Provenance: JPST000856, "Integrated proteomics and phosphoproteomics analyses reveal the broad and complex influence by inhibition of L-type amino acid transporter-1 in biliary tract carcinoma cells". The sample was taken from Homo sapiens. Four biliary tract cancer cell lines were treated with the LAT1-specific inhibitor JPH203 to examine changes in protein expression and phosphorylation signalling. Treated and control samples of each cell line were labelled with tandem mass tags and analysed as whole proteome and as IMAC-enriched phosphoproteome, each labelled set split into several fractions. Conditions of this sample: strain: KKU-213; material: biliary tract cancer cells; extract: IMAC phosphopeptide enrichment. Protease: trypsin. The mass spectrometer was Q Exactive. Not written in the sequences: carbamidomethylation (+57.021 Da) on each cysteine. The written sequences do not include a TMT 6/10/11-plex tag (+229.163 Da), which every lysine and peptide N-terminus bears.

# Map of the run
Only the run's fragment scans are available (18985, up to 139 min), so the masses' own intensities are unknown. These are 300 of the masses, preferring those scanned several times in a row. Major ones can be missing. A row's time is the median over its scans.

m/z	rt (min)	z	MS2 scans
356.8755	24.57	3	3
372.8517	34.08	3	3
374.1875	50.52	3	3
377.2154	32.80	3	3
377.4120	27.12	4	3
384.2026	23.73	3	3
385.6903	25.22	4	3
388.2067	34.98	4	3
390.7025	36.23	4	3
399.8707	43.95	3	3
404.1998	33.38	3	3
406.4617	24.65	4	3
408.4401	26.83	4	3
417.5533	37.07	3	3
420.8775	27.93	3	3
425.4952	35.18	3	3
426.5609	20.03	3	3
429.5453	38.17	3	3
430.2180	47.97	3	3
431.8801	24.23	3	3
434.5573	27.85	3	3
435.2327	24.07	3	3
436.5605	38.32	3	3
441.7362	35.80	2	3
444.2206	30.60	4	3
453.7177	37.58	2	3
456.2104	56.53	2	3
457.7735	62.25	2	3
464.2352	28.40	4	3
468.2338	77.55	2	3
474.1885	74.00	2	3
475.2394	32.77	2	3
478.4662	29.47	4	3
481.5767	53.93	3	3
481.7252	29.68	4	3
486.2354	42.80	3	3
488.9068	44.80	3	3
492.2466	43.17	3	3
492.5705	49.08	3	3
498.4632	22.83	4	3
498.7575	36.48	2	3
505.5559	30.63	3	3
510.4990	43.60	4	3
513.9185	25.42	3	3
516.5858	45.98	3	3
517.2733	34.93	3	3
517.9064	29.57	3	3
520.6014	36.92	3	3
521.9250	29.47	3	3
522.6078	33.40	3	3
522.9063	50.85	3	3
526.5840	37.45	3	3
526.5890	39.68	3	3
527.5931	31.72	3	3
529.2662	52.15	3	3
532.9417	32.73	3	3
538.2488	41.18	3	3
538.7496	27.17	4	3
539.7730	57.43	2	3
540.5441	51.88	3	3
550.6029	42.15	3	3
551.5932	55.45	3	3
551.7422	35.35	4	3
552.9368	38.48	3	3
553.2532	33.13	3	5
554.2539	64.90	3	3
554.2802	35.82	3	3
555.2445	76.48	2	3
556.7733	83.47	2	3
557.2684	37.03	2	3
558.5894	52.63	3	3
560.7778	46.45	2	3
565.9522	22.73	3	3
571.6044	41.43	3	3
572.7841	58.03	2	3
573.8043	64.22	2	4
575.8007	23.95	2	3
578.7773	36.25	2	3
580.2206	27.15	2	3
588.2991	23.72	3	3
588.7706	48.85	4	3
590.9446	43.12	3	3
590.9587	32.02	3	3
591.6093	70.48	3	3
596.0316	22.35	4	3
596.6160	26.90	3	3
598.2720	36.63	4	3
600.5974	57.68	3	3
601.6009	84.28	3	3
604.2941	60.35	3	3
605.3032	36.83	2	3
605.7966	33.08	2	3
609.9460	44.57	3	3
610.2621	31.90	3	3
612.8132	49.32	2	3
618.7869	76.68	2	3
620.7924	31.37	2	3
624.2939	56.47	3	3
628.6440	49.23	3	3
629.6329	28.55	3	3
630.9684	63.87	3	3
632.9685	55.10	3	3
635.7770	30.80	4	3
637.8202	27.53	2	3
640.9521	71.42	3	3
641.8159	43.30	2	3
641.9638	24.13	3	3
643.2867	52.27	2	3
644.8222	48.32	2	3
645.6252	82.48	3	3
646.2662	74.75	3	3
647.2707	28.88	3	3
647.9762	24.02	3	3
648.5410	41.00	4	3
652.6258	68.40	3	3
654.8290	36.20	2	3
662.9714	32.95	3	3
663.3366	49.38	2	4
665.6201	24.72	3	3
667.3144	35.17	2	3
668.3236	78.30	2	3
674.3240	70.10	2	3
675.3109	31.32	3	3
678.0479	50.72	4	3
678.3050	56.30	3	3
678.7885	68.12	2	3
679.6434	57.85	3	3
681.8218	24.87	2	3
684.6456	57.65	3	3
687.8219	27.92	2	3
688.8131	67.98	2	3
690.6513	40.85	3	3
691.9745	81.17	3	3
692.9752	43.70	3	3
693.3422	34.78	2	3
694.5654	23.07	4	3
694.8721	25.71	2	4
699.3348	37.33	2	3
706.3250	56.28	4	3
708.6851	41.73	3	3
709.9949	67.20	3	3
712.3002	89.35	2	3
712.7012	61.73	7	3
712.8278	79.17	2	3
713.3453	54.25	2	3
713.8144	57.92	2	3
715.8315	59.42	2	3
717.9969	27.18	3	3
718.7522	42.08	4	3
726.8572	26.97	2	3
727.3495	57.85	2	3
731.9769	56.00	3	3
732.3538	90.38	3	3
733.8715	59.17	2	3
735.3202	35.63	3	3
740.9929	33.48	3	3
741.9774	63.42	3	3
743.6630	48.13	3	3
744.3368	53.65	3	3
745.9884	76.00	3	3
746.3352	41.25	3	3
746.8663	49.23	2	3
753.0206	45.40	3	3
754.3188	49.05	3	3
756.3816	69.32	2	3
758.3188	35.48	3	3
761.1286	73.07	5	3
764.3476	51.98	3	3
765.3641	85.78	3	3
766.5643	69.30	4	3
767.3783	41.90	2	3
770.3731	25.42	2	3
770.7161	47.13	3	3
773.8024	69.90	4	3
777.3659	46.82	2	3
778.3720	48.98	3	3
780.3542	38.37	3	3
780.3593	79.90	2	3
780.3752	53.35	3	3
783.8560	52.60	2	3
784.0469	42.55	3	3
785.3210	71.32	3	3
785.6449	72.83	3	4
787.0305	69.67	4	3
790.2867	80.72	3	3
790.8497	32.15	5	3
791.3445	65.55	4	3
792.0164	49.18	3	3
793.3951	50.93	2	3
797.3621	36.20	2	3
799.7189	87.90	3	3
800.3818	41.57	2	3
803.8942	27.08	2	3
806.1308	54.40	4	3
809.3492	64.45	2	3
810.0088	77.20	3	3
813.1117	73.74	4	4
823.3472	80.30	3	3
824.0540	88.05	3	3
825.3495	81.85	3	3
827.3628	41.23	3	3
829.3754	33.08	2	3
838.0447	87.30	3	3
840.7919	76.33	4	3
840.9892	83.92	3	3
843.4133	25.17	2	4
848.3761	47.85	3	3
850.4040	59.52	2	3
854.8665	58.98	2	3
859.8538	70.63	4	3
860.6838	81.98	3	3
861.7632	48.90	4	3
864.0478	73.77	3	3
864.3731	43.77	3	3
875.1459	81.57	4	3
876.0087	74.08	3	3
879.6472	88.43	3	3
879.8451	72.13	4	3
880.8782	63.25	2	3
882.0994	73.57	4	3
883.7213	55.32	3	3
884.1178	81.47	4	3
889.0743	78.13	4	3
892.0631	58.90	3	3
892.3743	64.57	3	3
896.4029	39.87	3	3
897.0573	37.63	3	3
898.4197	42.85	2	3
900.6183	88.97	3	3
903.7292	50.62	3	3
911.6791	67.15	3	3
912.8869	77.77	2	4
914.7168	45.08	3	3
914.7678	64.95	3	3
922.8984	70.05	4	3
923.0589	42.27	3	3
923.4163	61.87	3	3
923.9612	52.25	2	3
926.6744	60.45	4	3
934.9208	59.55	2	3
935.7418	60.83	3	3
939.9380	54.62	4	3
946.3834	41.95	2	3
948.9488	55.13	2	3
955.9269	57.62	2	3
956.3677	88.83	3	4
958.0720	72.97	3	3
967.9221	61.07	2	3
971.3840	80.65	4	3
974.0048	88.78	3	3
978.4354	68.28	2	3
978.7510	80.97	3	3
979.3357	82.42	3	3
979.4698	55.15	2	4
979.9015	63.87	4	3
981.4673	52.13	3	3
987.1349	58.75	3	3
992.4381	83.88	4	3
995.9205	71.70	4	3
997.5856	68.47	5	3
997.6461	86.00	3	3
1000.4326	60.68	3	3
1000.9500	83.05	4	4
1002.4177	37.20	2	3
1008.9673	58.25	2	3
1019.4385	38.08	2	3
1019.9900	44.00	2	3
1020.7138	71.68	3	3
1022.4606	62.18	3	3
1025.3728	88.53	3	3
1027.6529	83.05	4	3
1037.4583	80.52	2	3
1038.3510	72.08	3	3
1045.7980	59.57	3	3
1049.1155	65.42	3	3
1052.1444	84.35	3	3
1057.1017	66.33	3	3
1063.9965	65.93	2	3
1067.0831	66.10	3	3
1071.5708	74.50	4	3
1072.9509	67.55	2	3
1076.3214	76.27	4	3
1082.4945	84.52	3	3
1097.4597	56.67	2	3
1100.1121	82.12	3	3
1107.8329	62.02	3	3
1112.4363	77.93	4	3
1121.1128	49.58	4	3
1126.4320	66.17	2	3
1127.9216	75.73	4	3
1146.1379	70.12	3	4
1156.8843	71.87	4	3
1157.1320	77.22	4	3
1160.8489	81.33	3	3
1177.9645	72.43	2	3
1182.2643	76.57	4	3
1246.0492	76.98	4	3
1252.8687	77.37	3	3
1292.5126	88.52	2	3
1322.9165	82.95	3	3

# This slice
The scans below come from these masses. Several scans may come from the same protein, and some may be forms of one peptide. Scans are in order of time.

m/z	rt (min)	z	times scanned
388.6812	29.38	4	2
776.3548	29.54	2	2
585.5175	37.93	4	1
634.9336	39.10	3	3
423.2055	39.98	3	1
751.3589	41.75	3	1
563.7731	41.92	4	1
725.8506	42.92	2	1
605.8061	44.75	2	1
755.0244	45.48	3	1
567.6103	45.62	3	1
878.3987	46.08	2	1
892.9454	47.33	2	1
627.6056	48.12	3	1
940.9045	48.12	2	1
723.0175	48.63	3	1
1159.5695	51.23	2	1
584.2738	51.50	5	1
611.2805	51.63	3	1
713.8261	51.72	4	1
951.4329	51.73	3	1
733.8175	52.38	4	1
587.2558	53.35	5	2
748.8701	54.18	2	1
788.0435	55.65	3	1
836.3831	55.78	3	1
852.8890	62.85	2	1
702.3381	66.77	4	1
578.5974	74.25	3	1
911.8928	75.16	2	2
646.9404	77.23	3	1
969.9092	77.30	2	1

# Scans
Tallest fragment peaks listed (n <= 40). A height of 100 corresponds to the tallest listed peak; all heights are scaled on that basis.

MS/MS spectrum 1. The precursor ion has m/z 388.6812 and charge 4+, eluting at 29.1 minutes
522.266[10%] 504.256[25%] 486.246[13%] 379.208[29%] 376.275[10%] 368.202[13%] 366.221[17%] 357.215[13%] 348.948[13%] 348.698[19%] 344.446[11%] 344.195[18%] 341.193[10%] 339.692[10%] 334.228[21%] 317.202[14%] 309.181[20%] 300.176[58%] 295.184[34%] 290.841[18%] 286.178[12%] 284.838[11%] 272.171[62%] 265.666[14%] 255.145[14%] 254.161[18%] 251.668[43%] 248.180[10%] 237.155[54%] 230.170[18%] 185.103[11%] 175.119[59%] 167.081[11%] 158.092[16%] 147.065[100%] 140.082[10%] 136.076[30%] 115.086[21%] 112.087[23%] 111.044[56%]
Marked peaks: y1 (175.119) | y2 (272.171) | b1 (317.202) | b2(2+) (237.155) | b3(2+) (265.666) | y1-NH3 (158.092) | y2-H2O (254.161) | y2-NH3 (255.145) | y3-H3PO4 (341.193) | y4-H3PO4 (504.256) | y6-H3PO4(2+) (379.208) | b4-H3PO4(2+) (300.176) | R-NH3 immonium (112.087) | Y immonium (136.076) | cleaved tag (230.170)
Candidate peptides: {"SRGS(+79.97)PRYS(+79.97)PR": "very strong, 98%"}

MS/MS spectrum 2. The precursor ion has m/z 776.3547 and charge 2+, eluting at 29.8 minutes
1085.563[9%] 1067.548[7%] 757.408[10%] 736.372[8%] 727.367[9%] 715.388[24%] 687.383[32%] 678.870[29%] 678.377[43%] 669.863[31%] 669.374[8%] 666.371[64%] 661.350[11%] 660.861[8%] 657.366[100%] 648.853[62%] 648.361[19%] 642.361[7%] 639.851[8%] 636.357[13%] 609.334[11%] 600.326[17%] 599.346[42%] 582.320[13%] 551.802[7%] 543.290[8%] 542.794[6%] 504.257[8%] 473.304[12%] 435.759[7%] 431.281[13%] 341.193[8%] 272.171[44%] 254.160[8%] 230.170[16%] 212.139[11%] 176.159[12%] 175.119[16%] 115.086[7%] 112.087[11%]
Marked peaks: y1 (175.119) | y2 (272.171) | b2 (473.304) | y2-H2O (254.160) | y3-H3PO4 (341.193) | y4-H3PO4 (504.257) | y6-H3PO4 (757.408) | b4-H3PO4 (599.346) | parent-H3PO4(2+) (727.367) | R-NH3 immonium (112.087) | cleaved tag (230.170)
Candidate peptides: {"SRGS(+79.97)PRYS(+79.97)PR": "strong, 95%"}

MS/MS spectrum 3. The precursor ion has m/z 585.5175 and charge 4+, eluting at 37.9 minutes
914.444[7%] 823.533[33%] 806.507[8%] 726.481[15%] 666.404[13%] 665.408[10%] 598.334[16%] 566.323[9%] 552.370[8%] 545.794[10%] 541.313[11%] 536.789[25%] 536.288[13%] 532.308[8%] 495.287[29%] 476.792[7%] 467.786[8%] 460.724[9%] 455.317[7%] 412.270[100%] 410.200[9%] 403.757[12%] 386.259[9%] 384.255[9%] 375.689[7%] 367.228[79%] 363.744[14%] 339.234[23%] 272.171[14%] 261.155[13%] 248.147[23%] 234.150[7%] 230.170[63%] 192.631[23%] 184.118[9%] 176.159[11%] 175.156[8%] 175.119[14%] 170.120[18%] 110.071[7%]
Marked peaks: y1 (175.119) | y2 (272.171) | y4 (726.481) | y4(2+) (363.744) | y5 (823.533) | y5(2+) (412.270) | y6(2+) (476.792) | y7(2+) (541.313) | y8(2+) (598.334) | b1 (367.228) | b1(2+) (184.118) | b2 (495.287) | b2(2+) (248.147) | b3 (566.323) | y5-NH3 (806.507) | y5-NH3(2+) (403.757) | y6-H2O(2+) (467.786) | y7-H2O(2+) (532.308) | b5-H3PO4(2+) (375.689) | a1 (339.234) | internal-PK (455.317) | internal-PPK (552.370) | H immonium (110.071) | cleaved tag (230.170)
Candidate peptides: {"HQAS(+79.97)DS(+79.97)ENEEPPKPR": "very strong, 99%"}

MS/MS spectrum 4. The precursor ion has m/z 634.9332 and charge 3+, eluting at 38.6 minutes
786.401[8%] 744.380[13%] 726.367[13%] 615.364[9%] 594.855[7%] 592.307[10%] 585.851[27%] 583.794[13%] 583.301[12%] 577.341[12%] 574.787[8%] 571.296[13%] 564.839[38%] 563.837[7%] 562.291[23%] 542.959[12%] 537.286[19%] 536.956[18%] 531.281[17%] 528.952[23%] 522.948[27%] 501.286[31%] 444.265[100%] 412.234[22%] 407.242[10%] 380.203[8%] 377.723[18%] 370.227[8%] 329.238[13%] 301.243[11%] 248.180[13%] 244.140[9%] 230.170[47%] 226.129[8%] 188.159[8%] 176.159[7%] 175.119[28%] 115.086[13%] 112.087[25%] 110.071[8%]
Marked peaks: y1 (175.119) | b1 (329.238) | b2 (444.265) | b3 (501.286) | b5(2+) (377.723) | y2-H3PO4 (244.140) | b6-H3PO4(2+) (412.234) | a1 (301.243) | R-NH3 immonium (112.087) | cleaved tag (230.170)
Candidate peptides: {"VDGPRS(+79.97)PS(+79.97)YGRS(+79.97)R": "weak, 50%", "VDGPRS(+79.97)PSY(+79.97)GRS(+79.97)R": "very weak, 35%", "VDGPRS(+79.97)PS(+79.97)Y(+79.97)GRSR": "very weak, 5%"}
These differ only in where the modification sits.

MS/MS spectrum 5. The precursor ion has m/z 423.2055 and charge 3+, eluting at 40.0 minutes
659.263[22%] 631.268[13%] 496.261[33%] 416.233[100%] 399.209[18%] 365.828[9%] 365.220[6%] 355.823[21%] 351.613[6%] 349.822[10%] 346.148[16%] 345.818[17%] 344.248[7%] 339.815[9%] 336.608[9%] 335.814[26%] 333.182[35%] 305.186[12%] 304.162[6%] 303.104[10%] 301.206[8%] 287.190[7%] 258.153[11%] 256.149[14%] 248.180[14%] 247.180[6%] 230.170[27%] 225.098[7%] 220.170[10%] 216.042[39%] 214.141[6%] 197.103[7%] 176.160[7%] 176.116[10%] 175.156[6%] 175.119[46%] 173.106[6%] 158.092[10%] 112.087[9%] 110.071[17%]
Marked peaks: y1 (175.119) | y3 (399.209) | y4 (496.261) | b1 (301.206) | b2 (416.233) | b3 (659.263) | y1-NH3 (158.092) | a3 (631.268) | internal-SH-CO (197.103) | internal-SH (225.098) | H immonium (110.071) | R-NH3 immonium (112.087) | Y(ph) immonium (216.042) | cleaved tag (230.170)
Candidate peptides: {"ADY(+79.97)IPSHR": "very strong, 99%"}

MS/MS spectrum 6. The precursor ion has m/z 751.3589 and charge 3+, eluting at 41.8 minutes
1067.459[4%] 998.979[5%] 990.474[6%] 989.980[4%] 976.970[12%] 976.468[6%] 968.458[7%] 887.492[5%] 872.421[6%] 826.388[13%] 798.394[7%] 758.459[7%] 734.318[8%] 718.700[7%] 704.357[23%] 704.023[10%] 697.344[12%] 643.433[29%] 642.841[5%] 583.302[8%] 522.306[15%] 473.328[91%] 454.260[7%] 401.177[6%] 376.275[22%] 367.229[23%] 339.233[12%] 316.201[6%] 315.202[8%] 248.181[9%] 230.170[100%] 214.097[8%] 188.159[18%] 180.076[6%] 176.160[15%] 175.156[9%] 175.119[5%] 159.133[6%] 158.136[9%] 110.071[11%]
Marked peaks: y1 (376.275) | y2 (473.328) | y4 (643.433) | y5 (758.459) | y7(2+) (522.306) | b1 (367.229) | b2 (454.260) | b3 (583.302) | b4 (697.344) | b5 (826.388) | a1 (339.233) | a5 (798.394) | parent-H3PO4(3+) (718.700) | internal-DRE (401.177) | H immonium (110.071) | cleaved tag (230.170)
Candidate peptides: {"HSENETS(+79.97)DREDGLPK": "weak, 55%", "HSENET(+79.97)SDREDGLPK": "weak, 40%"}
These differ only in where the modification sits.

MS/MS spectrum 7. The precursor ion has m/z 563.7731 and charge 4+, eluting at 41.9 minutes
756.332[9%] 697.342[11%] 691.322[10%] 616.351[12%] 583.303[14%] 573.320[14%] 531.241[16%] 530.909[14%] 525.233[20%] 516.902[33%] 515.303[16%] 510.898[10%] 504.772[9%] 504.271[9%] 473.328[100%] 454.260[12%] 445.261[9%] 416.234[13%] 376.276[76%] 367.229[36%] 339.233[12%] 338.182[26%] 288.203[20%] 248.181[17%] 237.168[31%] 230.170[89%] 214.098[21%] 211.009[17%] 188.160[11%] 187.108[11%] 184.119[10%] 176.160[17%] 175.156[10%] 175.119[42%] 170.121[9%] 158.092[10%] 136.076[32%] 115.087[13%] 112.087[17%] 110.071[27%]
Marked peaks: y1 (376.276) | y2 (473.328) | y2(2+) (237.168) | b1 (367.229) | b1(2+) (184.119) | b2 (454.260) | b3 (583.303) | b4 (697.342) | b11-H3PO4(2+) (756.332) | a1 (339.233) | H immonium (110.071) | R-NH3 immonium (112.087) | cleaved tag (230.170)
Candidate peptides: {"HSENETS(+79.97)DREDGLPK": "weak, 50%", "HSENET(+79.97)SDREDGLPK": "weak, 50%"}
These differ only in where the modification sits.

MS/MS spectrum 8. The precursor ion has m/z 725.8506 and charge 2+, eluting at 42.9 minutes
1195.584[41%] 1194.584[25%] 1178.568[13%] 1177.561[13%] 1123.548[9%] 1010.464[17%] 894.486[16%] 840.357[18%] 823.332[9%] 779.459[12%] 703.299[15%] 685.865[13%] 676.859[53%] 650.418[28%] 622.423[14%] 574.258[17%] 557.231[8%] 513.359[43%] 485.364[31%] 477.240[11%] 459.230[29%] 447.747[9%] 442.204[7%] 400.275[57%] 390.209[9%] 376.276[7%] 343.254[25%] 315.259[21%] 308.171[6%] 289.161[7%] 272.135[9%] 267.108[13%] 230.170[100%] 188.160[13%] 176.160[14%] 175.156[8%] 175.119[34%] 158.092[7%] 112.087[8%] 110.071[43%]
Marked peaks: y1 (175.119) | y2 (289.161) | y3 (390.209) | b1 (343.254) | b2 (400.275) | b3 (513.359) | b4 (650.418) | b5 (779.459) | b6 (894.486) | b6(2+) (447.747) | y1-NH3 (158.092) | y2-NH3 (272.135) | y4-H3PO4 (459.230) | y5-H3PO4 (574.258) | y6-H3PO4 (703.299) | y7-H3PO4 (840.357) | y9-H3PO4 (1010.464) | a1 (315.259) | a3 (485.364) | a4 (622.423) | parent-H3PO4(2+) (676.859) | internal-HE (267.108) | internal-GIH (308.171) | H immonium (110.071) | R-NH3 immonium (112.087) | cleaved tag (230.170)
Candidate peptides: {"LGIHEDS(+79.97)TNR": "strong, 95%"}

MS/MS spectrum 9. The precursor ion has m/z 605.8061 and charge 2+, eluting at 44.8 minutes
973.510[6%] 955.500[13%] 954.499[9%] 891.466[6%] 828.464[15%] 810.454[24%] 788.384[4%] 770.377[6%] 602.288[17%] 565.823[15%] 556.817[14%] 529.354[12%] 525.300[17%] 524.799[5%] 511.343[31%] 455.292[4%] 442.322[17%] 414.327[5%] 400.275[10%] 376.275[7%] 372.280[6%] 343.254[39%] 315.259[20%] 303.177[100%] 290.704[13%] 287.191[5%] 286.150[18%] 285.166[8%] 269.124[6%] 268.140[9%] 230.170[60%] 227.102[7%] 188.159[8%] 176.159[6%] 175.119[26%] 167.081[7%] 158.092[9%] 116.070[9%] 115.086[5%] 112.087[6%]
Marked peaks: y1 (175.119) | y2 (303.177) | y5 (602.288) | b1 (343.254) | b2 (442.322) | y1-NH3 (158.092) | y2-H2O (285.166) | y2-NH3 (286.150) | y7-H3PO4 (770.377) | b3-H3PO4 (511.343) | b6-H3PO4 (810.454) | a1 (315.259) | a2 (414.327) | parent-H3PO4(2+) (556.817) | R-NH3 immonium (112.087) | cleaved tag (230.170)
Candidate peptides: {"LVS(+79.97)PSDQR": "strong, 95%"}

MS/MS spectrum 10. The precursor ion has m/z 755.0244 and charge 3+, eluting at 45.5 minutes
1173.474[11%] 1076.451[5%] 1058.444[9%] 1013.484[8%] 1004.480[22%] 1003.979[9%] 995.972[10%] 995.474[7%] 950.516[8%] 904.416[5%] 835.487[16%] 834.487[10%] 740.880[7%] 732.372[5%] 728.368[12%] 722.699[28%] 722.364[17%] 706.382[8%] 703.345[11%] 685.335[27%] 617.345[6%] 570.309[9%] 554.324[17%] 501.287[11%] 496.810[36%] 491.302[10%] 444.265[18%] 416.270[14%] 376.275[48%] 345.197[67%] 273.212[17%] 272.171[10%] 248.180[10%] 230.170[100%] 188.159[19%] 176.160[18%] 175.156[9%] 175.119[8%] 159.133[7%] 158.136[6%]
Marked peaks: y1 (376.275) | y2 (491.302) | y5(2+) (496.810) | y6(2+) (554.324) | y9(2+) (740.880) | b1 (345.197) | b2 (444.265) | b3 (501.287) | y9-NH3(2+) (732.372) | b4-H3PO4 (570.309) | b5-H3PO4 (685.335) | b8-H3PO4 (1058.444) | b9-H3PO4 (1173.474) | a2 (416.270) | parent-H3PO4(3+) (722.364) | internal-DSGK (617.345) | cleaved tag (230.170) | parent-H3PO4(3+)+i (722.699)
Candidate peptides: {"DVGS(+79.97)DEEDDSGKDK": "very strong, 99%"}

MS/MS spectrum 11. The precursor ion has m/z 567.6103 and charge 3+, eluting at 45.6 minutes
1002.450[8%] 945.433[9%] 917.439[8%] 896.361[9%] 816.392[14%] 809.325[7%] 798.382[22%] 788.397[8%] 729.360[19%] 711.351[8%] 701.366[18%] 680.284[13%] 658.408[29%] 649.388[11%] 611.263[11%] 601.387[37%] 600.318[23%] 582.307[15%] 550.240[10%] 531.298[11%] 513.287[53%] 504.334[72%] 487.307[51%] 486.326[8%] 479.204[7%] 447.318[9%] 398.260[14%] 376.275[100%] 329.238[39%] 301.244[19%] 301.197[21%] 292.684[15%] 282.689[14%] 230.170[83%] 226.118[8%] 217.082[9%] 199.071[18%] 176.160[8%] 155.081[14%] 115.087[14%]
Marked peaks: y1 (376.275) | y2 (504.334) | y3 (601.387) | y3(2+) (301.197) | y4 (658.408) | b1 (329.238) | b3 (611.263) | y2-H2O (486.326) | y2-NH3 (487.307) | y3-NH3(2+) (292.684) | b2-H3PO4 (398.260) | b3-H3PO4 (513.287) | b4-H3PO4 (600.318) | b4-H2O (680.284) | b5-H3PO4 (729.360) | b5-H2O (809.325) | b6-H3PO4 (816.392) | b6-H2O (896.361) | b7-H3PO4 (945.433) | b8-H3PO4 (1002.450) | a1 (301.244) | internal-GP (155.081) | internal-SE-H2O (199.071) | internal-SE (217.082) | internal-PQ (226.118) | cleaved tag (230.170)
Candidate peptides: {"VS(+79.97)DSESEGPQK": "very strong, 99%"}

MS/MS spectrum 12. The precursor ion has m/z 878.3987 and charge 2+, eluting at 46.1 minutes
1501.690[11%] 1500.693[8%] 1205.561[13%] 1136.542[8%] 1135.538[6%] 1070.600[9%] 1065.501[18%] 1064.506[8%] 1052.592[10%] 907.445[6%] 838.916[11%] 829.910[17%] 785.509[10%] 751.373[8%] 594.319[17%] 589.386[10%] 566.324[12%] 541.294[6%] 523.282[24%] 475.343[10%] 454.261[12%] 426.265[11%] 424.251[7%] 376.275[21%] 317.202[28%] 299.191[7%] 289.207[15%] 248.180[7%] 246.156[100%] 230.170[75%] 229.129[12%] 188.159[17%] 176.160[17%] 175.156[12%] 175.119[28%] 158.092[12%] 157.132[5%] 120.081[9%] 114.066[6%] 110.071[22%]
Marked peaks: y1 (175.119) | y2 (246.156) | y7 (751.373) | y10 (1064.506) | y11 (1135.538) | b1 (317.202) | b2 (454.261) | y1-NH3 (158.092) | y2-NH3 (229.129) | b3-H3PO4 (523.282) | b4-H3PO4 (594.319) | b7-H3PO4 (907.445) | a1 (289.207) | a2 (426.265) | H immonium (110.071) | F immonium (120.081) | cleaved tag (230.170)
Candidate peptides: {"SHS(+79.97)APSEVGFSDAR": "very strong, 98%"}

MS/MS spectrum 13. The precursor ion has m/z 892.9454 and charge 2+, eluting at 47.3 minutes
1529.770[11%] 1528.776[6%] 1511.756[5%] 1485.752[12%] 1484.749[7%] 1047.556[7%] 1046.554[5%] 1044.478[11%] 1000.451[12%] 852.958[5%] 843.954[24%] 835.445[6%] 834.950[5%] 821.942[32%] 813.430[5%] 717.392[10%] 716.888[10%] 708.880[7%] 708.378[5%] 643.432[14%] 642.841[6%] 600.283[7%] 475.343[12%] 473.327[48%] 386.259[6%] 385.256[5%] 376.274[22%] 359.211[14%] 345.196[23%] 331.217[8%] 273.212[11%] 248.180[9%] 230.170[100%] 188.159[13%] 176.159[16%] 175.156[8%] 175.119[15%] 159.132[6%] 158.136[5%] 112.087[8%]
Marked peaks: y1 (376.274) | y2 (473.327) | y4 (643.432) | b1 (359.211) | b7-H3PO4 (1044.478) | a1 (331.217) | parent-H3PO4(2+) (843.954) | R-NH3 immonium (112.087) | cleaved tag (230.170)
Candidate peptides: {"ETS(+79.97)DREDGLPK": "weak, 45%", "ET(+79.97)SDREDGLPK": "very weak, 35%"}
These differ only in where the modification sits.

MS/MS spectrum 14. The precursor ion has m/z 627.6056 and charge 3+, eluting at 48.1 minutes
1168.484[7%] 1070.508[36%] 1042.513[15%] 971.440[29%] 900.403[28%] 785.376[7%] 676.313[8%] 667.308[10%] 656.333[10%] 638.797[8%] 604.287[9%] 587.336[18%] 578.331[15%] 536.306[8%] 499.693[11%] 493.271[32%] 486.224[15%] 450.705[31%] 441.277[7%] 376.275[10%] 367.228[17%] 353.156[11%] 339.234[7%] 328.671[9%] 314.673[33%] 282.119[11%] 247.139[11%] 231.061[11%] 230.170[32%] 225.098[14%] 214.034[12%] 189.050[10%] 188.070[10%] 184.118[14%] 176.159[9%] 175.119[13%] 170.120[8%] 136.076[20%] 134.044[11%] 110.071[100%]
Marked peaks: y1 (134.044) | b1 (367.228) | b1(2+) (184.118) | b6(2+) (499.693) | b8 (1168.484) | y2-NH3 (231.061) | b3-H3PO4 (493.271) | b3-H3PO4(2+) (247.139) | b4-H3PO4 (656.333) | b4-H3PO4(2+) (328.671) | b5-H3PO4 (785.376) | b6-H3PO4 (900.403) | b6-H3PO4(2+) (450.705) | b7-H3PO4 (971.440) | b7-H3PO4(2+) (486.224) | b8-H3PO4 (1070.508) | b9-H3PO4(2+) (604.287) | b11-H3PO4(2+) (676.313) | a1 (339.234) | internal-HS (225.098) | internal-HSG (282.119) | internal-HSGA (353.156) | H immonium (110.071) | Y immonium (136.076) | cleaved tag (230.170)
Candidate peptides: {"HGS(+79.97)YEDAVHSGALND": "very strong, 99%"}

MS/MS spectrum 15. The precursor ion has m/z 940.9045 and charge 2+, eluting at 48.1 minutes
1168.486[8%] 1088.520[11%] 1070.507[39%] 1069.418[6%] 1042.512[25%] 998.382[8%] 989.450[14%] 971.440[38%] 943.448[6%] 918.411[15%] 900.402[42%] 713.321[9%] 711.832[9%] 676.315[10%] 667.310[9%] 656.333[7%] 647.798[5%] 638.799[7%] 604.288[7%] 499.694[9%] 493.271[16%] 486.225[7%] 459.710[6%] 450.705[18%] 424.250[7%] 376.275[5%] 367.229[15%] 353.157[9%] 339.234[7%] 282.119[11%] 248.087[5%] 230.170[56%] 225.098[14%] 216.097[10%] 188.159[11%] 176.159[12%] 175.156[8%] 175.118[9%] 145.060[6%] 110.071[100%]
Marked peaks: y2 (248.087) | y7 (713.321) | b1 (367.229) | b2 (424.250) | b6 (998.382) | b7 (1069.418) | b8 (1168.486) | b3-H3PO4 (493.271) | b4-H3PO4 (656.333) | b6-H3PO4 (900.402) | b7-H3PO4 (971.440) | b7-H3PO4(2+) (486.225) | b8-H3PO4 (1070.507) | b9-H3PO4(2+) (604.288) | b10-H3PO4(2+) (647.798) | b11-H3PO4(2+) (676.315) | b12-H3PO4(2+) (711.832) | a1 (339.234) | internal-SG (145.060) | internal-SGA (216.097) | internal-HS (225.098) | internal-HSG (282.119) | internal-HSGA (353.157) | H immonium (110.071) | cleaved tag (230.170)
Candidate peptides: {"HGS(+79.97)YEDAVHSGALND": "very strong, 99%"}

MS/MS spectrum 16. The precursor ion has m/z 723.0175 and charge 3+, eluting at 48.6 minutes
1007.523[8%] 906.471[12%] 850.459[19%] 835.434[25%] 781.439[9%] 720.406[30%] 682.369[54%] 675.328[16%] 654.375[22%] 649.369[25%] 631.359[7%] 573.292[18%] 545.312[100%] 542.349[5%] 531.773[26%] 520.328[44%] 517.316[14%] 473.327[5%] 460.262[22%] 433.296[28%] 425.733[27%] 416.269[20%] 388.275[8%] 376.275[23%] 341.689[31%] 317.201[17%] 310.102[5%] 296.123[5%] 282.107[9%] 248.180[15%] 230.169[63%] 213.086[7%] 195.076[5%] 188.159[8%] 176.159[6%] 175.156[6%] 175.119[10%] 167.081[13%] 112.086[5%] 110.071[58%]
Marked peaks: y1 (376.275) | y2 (433.296) | y3 (520.328) | y4 (649.369) | y5 (720.406) | y6 (835.434) | y7 (906.471) | y8 (1007.523) | b1 (317.201) | b2 (416.269) | b3 (545.312) | b4 (682.369) | b4(2+) (341.689) | b5 (781.439) | y4-H2O (631.359) | b6-H3PO4 (850.459) | b6-H3PO4(2+) (425.733) | b8-H3PO4(2+) (531.773) | b11-H3PO4(2+) (675.328) | a2 (388.275) | a3 (517.316) | a4 (654.375) | internal-PD (213.086) | H immonium (110.071) | cleaved tag (230.169)
Candidate peptides: {"SVEHVS(+79.97)PDTADAESGK": "very strong, 99%"}

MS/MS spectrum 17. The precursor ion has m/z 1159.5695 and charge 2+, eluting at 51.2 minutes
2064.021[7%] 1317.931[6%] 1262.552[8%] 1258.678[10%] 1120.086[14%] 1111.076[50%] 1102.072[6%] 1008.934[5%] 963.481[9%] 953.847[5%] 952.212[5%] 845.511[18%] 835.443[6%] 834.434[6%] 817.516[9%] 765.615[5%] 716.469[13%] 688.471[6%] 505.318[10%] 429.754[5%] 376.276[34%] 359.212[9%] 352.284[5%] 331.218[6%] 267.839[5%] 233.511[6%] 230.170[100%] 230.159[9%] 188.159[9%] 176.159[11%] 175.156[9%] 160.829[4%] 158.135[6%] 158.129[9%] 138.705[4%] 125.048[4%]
Marked peaks: y1 (376.276) | y2 (505.318) | y5 (834.434) | y6 (963.481) | b1 (359.212) | b2 (716.469) | b3 (845.511) | y9-H3PO4 (1262.552) | a1 (331.218) | a2 (688.471) | a3 (817.516) | cleaved tag (230.170)
Candidate peptides: {"EKEIS(+79.97)DDEAEEEK": "very strong, 99%"}

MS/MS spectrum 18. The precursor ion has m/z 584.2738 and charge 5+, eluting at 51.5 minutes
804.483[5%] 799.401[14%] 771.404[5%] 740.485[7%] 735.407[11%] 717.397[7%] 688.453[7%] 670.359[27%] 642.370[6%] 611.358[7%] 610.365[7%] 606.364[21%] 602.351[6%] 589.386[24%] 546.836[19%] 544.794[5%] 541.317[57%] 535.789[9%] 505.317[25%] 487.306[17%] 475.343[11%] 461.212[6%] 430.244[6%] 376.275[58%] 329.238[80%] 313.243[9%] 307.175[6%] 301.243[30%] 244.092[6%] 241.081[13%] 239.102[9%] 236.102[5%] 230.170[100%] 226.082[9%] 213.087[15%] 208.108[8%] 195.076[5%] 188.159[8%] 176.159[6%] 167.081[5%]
Marked peaks: y1 (376.275) | y2 (505.317) | y3 (606.364) | y4 (735.407) | y5(2+) (546.836) | y6(2+) (611.358) | b1 (329.238) | b3 (541.317) | b4 (670.359) | b5 (799.401) | y2-H2O (487.306) | y4-H2O (717.397) | y6-H2O(2+) (602.351) | a1 (301.243) | a5 (771.404) | internal-PD (213.087) | internal-EN-H2O (226.082) | internal-EN (244.092) | cleaved tag (230.170)
Candidate peptides: {"VPDEEENEES(+79.97)DNEKETEK": "very strong, 99%"}

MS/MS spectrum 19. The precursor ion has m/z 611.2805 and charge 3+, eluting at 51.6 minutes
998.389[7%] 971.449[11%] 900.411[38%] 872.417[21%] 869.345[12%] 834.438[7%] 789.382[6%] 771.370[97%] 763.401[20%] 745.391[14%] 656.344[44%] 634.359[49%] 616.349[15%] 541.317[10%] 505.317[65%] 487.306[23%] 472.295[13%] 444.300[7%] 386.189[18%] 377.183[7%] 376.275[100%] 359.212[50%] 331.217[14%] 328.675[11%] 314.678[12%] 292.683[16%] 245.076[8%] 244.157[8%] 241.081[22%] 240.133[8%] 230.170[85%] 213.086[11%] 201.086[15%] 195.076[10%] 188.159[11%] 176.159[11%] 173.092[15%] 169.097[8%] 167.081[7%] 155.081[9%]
Compared with scan 17, the neutral mass is about 486.30 Da lighter. Shared peaks include that scan's b1, y1, y2 and y5.
Marked peaks: y1 (376.275) | y2 (505.317) | y3 (634.359) | y4 (763.401) | y5 (834.438) | b1 (359.212) | b2 (472.295) | b5 (869.345) | b6 (998.389) | y2-H2O (487.306) | y2-H2O(2+) (244.157) | y3-H2O (616.349) | y4-H2O (745.391) | b3-H3PO4 (541.317) | b4-H3PO4 (656.344) | b5-H3PO4 (771.370) | b6-H3PO4 (900.411) | b7-H3PO4 (971.449) | a1 (331.217) | a2 (444.300) | internal-EA-CO (173.092) | internal-EA (201.086) | internal-DE (245.076) | cleaved tag (230.170)
Candidate peptides: {"EIS(+79.97)DDEAEEEK": "very strong, 99%"}

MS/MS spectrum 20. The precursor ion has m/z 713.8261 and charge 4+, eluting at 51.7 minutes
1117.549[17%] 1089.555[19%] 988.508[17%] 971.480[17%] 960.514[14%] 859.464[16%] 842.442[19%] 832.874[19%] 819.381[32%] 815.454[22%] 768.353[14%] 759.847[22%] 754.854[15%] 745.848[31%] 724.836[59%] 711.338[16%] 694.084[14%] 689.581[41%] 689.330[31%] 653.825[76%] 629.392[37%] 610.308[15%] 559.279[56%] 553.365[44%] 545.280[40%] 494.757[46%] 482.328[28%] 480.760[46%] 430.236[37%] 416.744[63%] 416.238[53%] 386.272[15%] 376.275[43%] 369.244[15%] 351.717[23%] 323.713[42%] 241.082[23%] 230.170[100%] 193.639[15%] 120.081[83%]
Marked peaks: y1 (376.275) | y4(2+) (323.713) | y6(2+) (416.744) | y9(2+) (610.308) | y10(2+) (653.825) | y11(2+) (711.338) | b1 (386.272) | b1(2+) (193.639) | b5 (859.464) | b5(2+) (430.236) | b6 (988.508) | b6(2+) (494.757) | b7 (1117.549) | b7(2+) (559.279) | y4-NH3 (629.392) | y6-NH3 (815.454) | y12-H3PO4(2+) (745.848) | y13-H3PO4(2+) (819.381) | b2-NH3 (482.328) | b3-NH3 (553.365) | b5-NH3 (842.442) | b6-NH3 (971.480) | b10-H3PO4(2+) (724.836) | b11-H3PO4(2+) (768.353) | b12-H3PO4(2+) (832.874) | a6 (960.514) | a7 (1089.555) | parent-H3PO4(4+) (689.330) | F immonium (120.081) | cleaved tag (230.170) | parent-H3PO4(4+)+i (689.581)
Candidate peptides: {"RIACEEEFS(+79.97)DSEEEGEGGRK": "very strong, 98%"}

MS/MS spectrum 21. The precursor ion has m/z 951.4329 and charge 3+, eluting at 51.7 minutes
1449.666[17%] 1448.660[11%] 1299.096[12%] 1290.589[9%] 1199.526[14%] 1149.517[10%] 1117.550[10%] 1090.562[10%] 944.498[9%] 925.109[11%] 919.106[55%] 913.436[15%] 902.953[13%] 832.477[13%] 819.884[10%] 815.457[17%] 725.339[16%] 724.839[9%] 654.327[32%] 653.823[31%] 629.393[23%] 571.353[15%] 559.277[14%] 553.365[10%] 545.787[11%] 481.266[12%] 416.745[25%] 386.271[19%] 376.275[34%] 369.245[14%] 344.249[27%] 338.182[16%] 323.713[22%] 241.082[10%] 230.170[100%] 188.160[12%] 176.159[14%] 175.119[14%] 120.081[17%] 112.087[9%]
Same neutral mass as scan 20, in a different charge state and at about the same time. The peaks in common include that scan's b1, b7, b7(2+), y1, y4(2+), y6(2+) and y10(2+).
Marked peaks: y1 (376.275) | y4(2+) (323.713) | y6 (832.477) | y6(2+) (416.745) | y7(2+) (481.266) | y8 (1090.562) | y8(2+) (545.787) | y10(2+) (653.823) | b1 (386.271) | b7 (1117.550) | b7(2+) (559.277) | y4-NH3 (629.393) | y6-NH3 (815.457) | y7-NH3 (944.498) | b3-NH3 (553.365) | b10-H3PO4 (1448.660) | b10-H3PO4(2+) (724.839) | R-NH3 immonium (112.087) | F immonium (120.081) | cleaved tag (230.170) | y10(2+)+i (654.327) | b10-H3PO4+i (1449.666)
Candidate peptides: {"RIACEEEFS(+79.97)DSEEEGEGGRK": "strong, 90%"}

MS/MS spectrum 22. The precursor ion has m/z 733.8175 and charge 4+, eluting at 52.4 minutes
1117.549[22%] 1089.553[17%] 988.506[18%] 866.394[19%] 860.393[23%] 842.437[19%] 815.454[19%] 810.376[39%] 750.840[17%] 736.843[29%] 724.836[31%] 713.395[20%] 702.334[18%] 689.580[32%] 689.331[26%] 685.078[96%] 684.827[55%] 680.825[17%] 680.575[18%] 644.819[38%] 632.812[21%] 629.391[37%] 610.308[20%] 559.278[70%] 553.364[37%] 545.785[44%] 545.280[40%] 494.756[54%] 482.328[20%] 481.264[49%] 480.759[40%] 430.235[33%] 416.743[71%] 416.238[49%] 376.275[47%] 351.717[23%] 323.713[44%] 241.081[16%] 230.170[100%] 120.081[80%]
Against scan 21, this peptide measures about 79.96 Da heavier. The peaks in common include that scan's b7, b7(2+), y1, y4(2+), y6(2+), y7(2+) and y8(2+).
Marked peaks: y1 (376.275) | y4(2+) (323.713) | y6(2+) (416.743) | y7(2+) (481.264) | y8(2+) (545.785) | y9(2+) (610.308) | b5(2+) (430.235) | b6 (988.506) | b6(2+) (494.756) | b7 (1117.549) | b7(2+) (559.278) | b8(2+) (632.812) | y4-NH3 (629.391) | y6-NH3 (815.454) | y10-H3PO4(2+) (644.819) | y11-H3PO4(2+) (702.334) | b2-NH3 (482.328) | b3-NH3 (553.364) | b4-NH3 (713.395) | b5-NH3 (842.437) | b10-H3PO4(2+) (724.836) | a7 (1089.553) | F immonium (120.081) | cleaved tag (230.170)
Candidate peptides: {"RIACEEEFS(+79.97)DS(+79.97)EEEGEGGRK": "very strong, 99%"}

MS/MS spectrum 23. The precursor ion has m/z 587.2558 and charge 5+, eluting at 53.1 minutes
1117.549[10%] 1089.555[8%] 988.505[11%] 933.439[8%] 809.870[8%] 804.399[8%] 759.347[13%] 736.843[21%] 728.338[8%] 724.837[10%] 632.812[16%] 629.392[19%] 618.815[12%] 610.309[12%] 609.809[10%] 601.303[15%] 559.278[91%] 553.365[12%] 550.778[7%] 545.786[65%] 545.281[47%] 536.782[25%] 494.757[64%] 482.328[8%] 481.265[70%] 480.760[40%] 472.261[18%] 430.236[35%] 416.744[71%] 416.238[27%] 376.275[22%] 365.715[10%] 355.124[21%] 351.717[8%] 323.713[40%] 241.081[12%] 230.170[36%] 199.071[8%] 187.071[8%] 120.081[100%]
The same neutral mass as scan 22, in a different charge state. Shared peaks include scan 22's b7(2+), b8(2+), y1, y4(2+), y6(2+), y7(2+), y8(2+) and y9(2+).
Marked peaks: y1 (376.275) | y4(2+) (323.713) | y6(2+) (416.744) | y7(2+) (481.265) | y8(2+) (545.786) | y9(2+) (610.309) | b4(2+) (365.715) | b5(2+) (430.236) | b6 (988.505) | b6(2+) (494.757) | b7 (1117.549) | b7(2+) (559.278) | b8(2+) (632.812) | y4-NH3 (629.392) | y7-H2O(2+) (472.261) | y8-H2O(2+) (536.782) | y9-H2O(2+) (601.303) | b2-NH3 (482.328) | b3-NH3 (553.365) | b10-H3PO4(2+) (724.837) | a7 (1089.555) | internal-EG (187.071) | F immonium (120.081) | cleaved tag (230.170)
Candidate peptides: {"RIACEEEFS(+79.97)DS(+79.97)EEEGEGGRK": "very strong, 99%"}

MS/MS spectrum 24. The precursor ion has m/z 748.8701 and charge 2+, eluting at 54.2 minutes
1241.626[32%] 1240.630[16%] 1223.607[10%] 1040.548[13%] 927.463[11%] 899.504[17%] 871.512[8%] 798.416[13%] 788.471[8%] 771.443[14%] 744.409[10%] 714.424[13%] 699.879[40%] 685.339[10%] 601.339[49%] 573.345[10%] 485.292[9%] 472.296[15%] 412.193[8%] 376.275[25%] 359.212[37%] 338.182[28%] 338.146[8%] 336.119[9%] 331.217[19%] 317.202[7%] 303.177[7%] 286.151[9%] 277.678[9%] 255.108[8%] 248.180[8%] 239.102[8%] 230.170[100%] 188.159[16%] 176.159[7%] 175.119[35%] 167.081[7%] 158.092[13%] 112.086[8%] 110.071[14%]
Marked peaks: y1 (175.119) | y2 (303.177) | b1 (359.212) | b2 (472.296) | b3 (601.339) | b4 (714.424) | b5 (771.443) | b6 (899.504) | y1-NH3 (158.092) | y2-NH3 (286.151) | y7-H3PO4 (685.339) | y8-H3PO4 (798.416) | y9-H3PO4 (927.463) | y10-H3PO4 (1040.548) | a1 (331.217) | a3 (573.345) | a6 (871.512) | parent-H3PO4(2+) (699.879) | R-NH3 immonium (112.086) | cleaved tag (230.170)
Candidate peptides: {"ELEIGQAGS(+79.97)QR": "very strong, 99%"}

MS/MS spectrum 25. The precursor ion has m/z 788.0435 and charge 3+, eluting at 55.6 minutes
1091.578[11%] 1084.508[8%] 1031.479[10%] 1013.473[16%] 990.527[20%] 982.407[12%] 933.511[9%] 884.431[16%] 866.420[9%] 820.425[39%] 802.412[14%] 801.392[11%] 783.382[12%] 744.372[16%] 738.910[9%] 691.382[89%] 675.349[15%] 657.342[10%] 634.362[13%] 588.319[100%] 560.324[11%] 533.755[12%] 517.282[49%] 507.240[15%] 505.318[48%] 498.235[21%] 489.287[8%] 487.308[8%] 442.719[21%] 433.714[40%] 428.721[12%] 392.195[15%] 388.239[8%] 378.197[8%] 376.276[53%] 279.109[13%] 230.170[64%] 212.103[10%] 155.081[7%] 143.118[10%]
Marked peaks: y1 (376.276) | y2 (505.318) | y3 (634.362) | y4 (691.382) | y5 (820.425) | y6 (933.511) | y7 (990.527) | y8 (1091.578) | b2 (388.239) | b3 (517.282) | b4 (588.319) | b5 (675.349) | y2-H2O (487.308) | y5-H2O (802.412) | b5-H2O (657.342) | b6-H3PO4 (744.372) | b7-H3PO4 (801.392) | b8-H2O (982.407) | b9-H3PO4 (1031.479) | a3 (489.287) | a4 (560.324) | cleaved tag (230.170)
Candidate peptides: {"GTEASS(+79.97)GTEAATGLEGEEK": "strong, 90%", "GTEASSGT(+79.97)EAATGLEGEEK": "very weak, 5%"}
These differ only in where the modification sits.

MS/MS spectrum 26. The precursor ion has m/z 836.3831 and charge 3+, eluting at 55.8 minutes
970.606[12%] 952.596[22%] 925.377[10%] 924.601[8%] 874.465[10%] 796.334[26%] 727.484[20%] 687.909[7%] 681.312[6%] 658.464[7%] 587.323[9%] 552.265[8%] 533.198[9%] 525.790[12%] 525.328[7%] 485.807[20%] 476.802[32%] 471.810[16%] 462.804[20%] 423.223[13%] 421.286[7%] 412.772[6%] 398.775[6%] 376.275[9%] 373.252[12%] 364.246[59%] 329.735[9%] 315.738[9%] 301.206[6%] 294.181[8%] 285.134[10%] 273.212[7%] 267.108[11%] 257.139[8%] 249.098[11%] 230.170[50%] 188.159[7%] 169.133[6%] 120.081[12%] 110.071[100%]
Marked peaks: y4 (533.198) | b1 (301.206) | b2 (658.464) | b2(2+) (329.735) | b5(2+) (525.790) | b3-H3PO4 (727.484) | b3-H3PO4(2+) (364.246) | b4-H3PO4(2+) (412.772) | b5-H3PO4 (952.596) | b5-H3PO4(2+) (476.802) | b6-H3PO4(2+) (525.328) | b9-H3PO4(2+) (687.909) | b12-H3PO4(2+) (874.465) | a1 (273.212) | internal-EH-H2O (249.098) | internal-HF-CO (257.139) | internal-EH (267.108) | internal-HF (285.134) | internal-PPV (294.181) | internal-PPVE (423.223) | internal-PPVEE (552.265) | internal-PPVEEE (681.312) | H immonium (110.071) | F immonium (120.081) | cleaved tag (230.170)
Candidate peptides: {"AKS(+79.97)PQPPVEEEDEHFDD": "very strong, 99%"}

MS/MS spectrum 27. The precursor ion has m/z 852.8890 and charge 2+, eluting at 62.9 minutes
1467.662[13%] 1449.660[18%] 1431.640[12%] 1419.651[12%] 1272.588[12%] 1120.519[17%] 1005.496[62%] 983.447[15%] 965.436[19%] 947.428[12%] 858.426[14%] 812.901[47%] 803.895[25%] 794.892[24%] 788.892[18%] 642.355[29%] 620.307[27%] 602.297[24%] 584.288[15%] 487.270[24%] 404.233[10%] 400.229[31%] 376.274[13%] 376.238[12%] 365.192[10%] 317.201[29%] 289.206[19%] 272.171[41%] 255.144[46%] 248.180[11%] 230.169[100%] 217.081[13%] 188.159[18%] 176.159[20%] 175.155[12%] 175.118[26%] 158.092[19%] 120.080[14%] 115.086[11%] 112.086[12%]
Marked peaks: y1 (175.118) | y2 (272.171) | y3 (400.229) | y5 (642.355) | y7 (858.426) | y8 (1005.496) | y9 (1120.519) | b1 (317.201) | b2 (404.233) | y1-NH3 (158.092) | y2-NH3 (255.144) | b3-H3PO4 (487.270) | b4-H3PO4 (602.297) | b7-H3PO4 (965.436) | a1 (289.206) | a2 (376.238) | parent-H3PO4(2+) (803.895) | internal-SE (217.081) | R-NH3 immonium (112.086) | F immonium (120.080) | cleaved tag (230.169)
Candidate peptides: {"SST(+79.97)DFSELEQPR": "very strong, 98%"}

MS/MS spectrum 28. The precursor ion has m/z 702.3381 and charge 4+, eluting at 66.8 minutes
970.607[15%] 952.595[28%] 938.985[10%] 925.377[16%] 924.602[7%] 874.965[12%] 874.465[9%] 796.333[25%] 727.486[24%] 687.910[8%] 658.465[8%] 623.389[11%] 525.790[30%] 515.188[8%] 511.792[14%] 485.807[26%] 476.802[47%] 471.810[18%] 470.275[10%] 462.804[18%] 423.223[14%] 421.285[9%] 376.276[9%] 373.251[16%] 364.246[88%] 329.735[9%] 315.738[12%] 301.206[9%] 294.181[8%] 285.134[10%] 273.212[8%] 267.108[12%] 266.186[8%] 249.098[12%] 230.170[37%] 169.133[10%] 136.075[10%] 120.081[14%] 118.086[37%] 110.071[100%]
Compared with scan 26, this peptide measures about 299.20 Da heavier. Recurring here: that scan's b1, b2, b2(2+) and b5(2+).
Marked peaks: y1 (118.086) | b1 (301.206) | b2 (658.465) | b2(2+) (329.735) | b5(2+) (525.790) | b3-H3PO4 (727.486) | b3-H3PO4(2+) (364.246) | b5-H3PO4 (952.595) | b5-H3PO4(2+) (476.802) | b8-H3PO4(2+) (623.389) | b9-H3PO4(2+) (687.910) | b12-H3PO4(2+) (874.465) | b13-H3PO4(2+) (938.985) | a1 (273.212) | internal-EH-H2O (249.098) | internal-EH (267.108) | internal-HF (285.134) | internal-PPV (294.181) | internal-PPVE (423.223) | internal-HFDD (515.188) | H immonium (110.071) | F immonium (120.081) | cleaved tag (230.170) | b12-H3PO4(2+)+i (874.965)
Candidate peptides: {"AKS(+79.97)PQPPVEEEDEHFDDTVV": "moderate, 70%"}

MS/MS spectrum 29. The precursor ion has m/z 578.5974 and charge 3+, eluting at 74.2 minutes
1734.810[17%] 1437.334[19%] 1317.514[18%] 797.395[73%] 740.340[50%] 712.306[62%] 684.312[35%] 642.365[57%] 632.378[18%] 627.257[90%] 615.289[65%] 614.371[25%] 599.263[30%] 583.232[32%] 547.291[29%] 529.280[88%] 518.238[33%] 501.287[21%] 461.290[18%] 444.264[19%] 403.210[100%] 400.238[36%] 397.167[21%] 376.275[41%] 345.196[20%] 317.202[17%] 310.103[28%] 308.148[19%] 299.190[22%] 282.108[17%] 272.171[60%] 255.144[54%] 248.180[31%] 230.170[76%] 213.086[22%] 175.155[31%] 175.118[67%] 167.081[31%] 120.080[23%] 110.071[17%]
Marked peaks: y1 (175.118) | y2 (272.171) | y3 (403.210) | y4 (518.238) | y5 (615.289) | y5(2+) (308.148) | b1 (317.202) | b3 (627.257) | b4 (740.340) | y2-NH3 (255.144) | y6-H3PO4 (684.312) | y7-H3PO4 (797.395) | b2-H3PO4 (400.238) | b3-H3PO4 (529.280) | b4-H3PO4 (642.365) | a3 (599.263) | internal-PD (213.086) | cleaved tag (230.170)
Candidate peptides: {"ST(+79.97)ELVLS(+79.97)PDMPR": "moderate, 65%", "S(+79.97)TELVLS(+79.97)PDMPR": "very weak, 30%"}
These differ only in where the modification sits.

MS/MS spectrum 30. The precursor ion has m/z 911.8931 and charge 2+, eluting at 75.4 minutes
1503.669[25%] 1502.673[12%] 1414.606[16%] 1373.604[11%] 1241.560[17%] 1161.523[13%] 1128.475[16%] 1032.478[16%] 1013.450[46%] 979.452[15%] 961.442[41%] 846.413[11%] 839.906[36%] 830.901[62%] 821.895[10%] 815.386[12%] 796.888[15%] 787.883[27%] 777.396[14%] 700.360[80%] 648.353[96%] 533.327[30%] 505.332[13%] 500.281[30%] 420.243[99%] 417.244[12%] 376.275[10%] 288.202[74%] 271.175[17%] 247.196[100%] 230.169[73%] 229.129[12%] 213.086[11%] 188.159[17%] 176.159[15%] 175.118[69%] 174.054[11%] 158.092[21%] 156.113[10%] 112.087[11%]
Marked peaks: -
Candidate peptides: no confident match

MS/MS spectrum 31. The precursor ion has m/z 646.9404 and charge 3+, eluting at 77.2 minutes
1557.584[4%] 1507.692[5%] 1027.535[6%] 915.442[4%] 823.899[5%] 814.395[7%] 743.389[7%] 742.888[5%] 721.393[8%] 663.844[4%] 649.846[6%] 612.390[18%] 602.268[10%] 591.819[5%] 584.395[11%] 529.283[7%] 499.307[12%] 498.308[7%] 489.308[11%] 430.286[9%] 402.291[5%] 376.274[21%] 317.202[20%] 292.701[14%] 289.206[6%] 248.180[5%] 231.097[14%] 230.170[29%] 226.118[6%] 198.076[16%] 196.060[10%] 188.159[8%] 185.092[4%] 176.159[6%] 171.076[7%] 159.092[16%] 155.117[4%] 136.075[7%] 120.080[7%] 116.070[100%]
Marked peaks: y1 (116.070) | y2 (231.097) | b1 (317.202) | b2 (430.286) | b3-H3PO4 (499.307) | b4-H3PO4 (612.390) | a1 (289.206) | a2 (402.291) | W immonium (159.092) | cleaved tag (230.170)
Candidate peptides: {"SLS(+79.97)LES(+79.97)TDRGSWDP": "very weak, 30%", "SLS(+79.97)LESTDRGS(+79.97)WDP": "very weak, 30%", "SLS(+79.97)LEST(+79.97)DRGSWDP": "very weak, 15%", "SLSLES(+79.97)TDRGS(+79.97)WDP": "very weak, 5%"}
These differ only in where the modification sits.

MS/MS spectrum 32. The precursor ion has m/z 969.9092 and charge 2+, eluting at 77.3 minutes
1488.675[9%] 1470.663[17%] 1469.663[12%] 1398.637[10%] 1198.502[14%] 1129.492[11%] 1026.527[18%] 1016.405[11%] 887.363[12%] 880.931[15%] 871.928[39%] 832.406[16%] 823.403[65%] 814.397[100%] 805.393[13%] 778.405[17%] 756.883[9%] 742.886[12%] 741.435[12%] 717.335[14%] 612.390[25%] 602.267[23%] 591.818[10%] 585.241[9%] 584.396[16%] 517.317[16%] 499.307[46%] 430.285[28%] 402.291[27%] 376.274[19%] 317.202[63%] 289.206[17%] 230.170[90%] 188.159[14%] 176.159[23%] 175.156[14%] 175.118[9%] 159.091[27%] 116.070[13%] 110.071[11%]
Marked peaks: y1 (116.070) | y6 (717.335) | b1 (317.202) | b2 (430.285) | b3-H3PO4 (499.307) | b4-H3PO4 (612.390) | b5-H3PO4 (741.435) | a1 (289.206) | a2 (402.291) | W immonium (159.091) | cleaved tag (230.170)
Candidate peptides: {"SLS(+79.97)LES(+79.97)TDRGSWDP": "weak, 55%", "SLS(+79.97)LEST(+79.97)DRGSWDP": "very weak, 30%", "SLSLES(+79.97)T(+79.97)DRGSWDP": "very weak, 5%"}
These differ only in where the modification sits.

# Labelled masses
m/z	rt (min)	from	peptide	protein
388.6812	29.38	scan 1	SRGS(+79.97)PRYS(+79.97)PR	SRSF1
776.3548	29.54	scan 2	SRGS(+79.97)PRYS(+79.97)PR	SRSF1
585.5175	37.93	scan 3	HQAS(+79.97)DS(+79.97)ENEEPPKPR	IWS1
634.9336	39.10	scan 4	VDGPRS(+79.97)PS(+79.97)YGRS(+79.97)R (site uncertain)	SRSF1
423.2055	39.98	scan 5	ADY(+79.97)IPSHR	PTPN14
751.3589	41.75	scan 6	HSENETS(+79.97)DREDGLPK (site uncertain)	IWS1
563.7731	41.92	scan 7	HSENETS(+79.97)DREDGLPK (site uncertain)	IWS1
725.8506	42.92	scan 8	LGIHEDS(+79.97)TNR	HSP90AB1
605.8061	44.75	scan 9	LVS(+79.97)PSDQR	PTPN14
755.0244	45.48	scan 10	DVGS(+79.97)DEEDDSGKDK	HSP90AB1 (or a close relative)
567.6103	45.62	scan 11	VS(+79.97)DSESEGPQK	IWS1
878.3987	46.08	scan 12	SHS(+79.97)APSEVGFSDAR	LUZP1
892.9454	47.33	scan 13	ETS(+79.97)DREDGLPK (only a guess)	IWS1, if the peptide is right
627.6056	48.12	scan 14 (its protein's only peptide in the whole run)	HGS(+79.97)YEDAVHSGALND	TCP1 (rests on one peptide)
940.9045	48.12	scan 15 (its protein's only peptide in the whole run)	HGS(+79.97)YEDAVHSGALND	TCP1 (rests on one peptide)
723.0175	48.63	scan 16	SVEHVS(+79.97)PDTADAESGK	RB1CC1
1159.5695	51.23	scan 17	EKEIS(+79.97)DDEAEEEK	HSP90AB1
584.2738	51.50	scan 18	VPDEEENEES(+79.97)DNEKETEK	TOP2A
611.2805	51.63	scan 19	EIS(+79.97)DDEAEEEK	HSP90AB1 (or a close relative)
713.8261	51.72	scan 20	RIACEEEFS(+79.97)DSEEEGEGGRK	HDAC1
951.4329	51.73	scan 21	RIACEEEFS(+79.97)DSEEEGEGGRK	HDAC1
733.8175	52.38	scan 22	RIACEEEFS(+79.97)DS(+79.97)EEEGEGGRK	HDAC1
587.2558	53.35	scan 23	RIACEEEFS(+79.97)DS(+79.97)EEEGEGGRK	HDAC1
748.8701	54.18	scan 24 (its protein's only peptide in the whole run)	ELEIGQAGS(+79.97)QR	NCAPD2 (rests on one peptide)
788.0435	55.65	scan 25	GTEASS(+79.97)GTEAATGLEGEEK (site uncertain)	FTSJ3
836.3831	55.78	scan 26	AKS(+79.97)PQPPVEEEDEHFDD	HNRNPU
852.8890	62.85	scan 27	SST(+79.97)DFSELEQPR	LUZP1
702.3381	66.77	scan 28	AKS(+79.97)PQPPVEEEDEHFDDTVV (uncertain)	HNRNPU, if the peptide is right
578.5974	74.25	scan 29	ST(+79.97)ELVLS(+79.97)PDMPR (site uncertain)	RB1CC1
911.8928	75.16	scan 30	unlabelled	-
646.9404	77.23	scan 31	SLS(+79.97)LES(+79.97)TDRGSWDP (site uncertain)	CDC42BPA
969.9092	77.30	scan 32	SLS(+79.97)LES(+79.97)TDRGSWDP (site uncertain)	CDC42BPA

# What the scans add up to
- Scans 1, 2 and 4: 2 peptides of Serine/arginine-rich splicing factor 1 (SRSF1, Q07955). These scans cover residues 194-206 and 231-240 of its 248 residues.
- Scans 3, 6, 7 and 11: 3 peptides of Protein IWS1 homolog (IWS1, Q96ST2). These scans cover residues 48-62, 193-207 and 299-309 of its 819 residues. Scan 13 may belong here too.
- Scans 5 and 9: 2 peptides of Tyrosine-protein phosphatase non-receptor type 14 (PTPN14, Q15678). These scans cover residues 423-430 and 510-517 of its 1187 residues.
- Scans 8, 10, 17 and 19: 4 peptides of Heat shock protein HSP 90-beta (HSP90AB1, P08238). These scans cover residues 222-234, 252-265 and 439-448 of its 724 residues. 2 of the peptides could also come from a close relative.
- Scans 12 and 27: 2 peptides of Leucine zipper protein 1 (LUZP1, Q86V48). These scans cover residues 903-916 and 956-967 of its 1076 residues.
- Scans 16 and 29: 2 peptides of RB1-inducible coiled-coil protein 1 (RB1CC1, Q8TDY2). These scans cover residues 237-248 and 261-276 of its 1594 residues.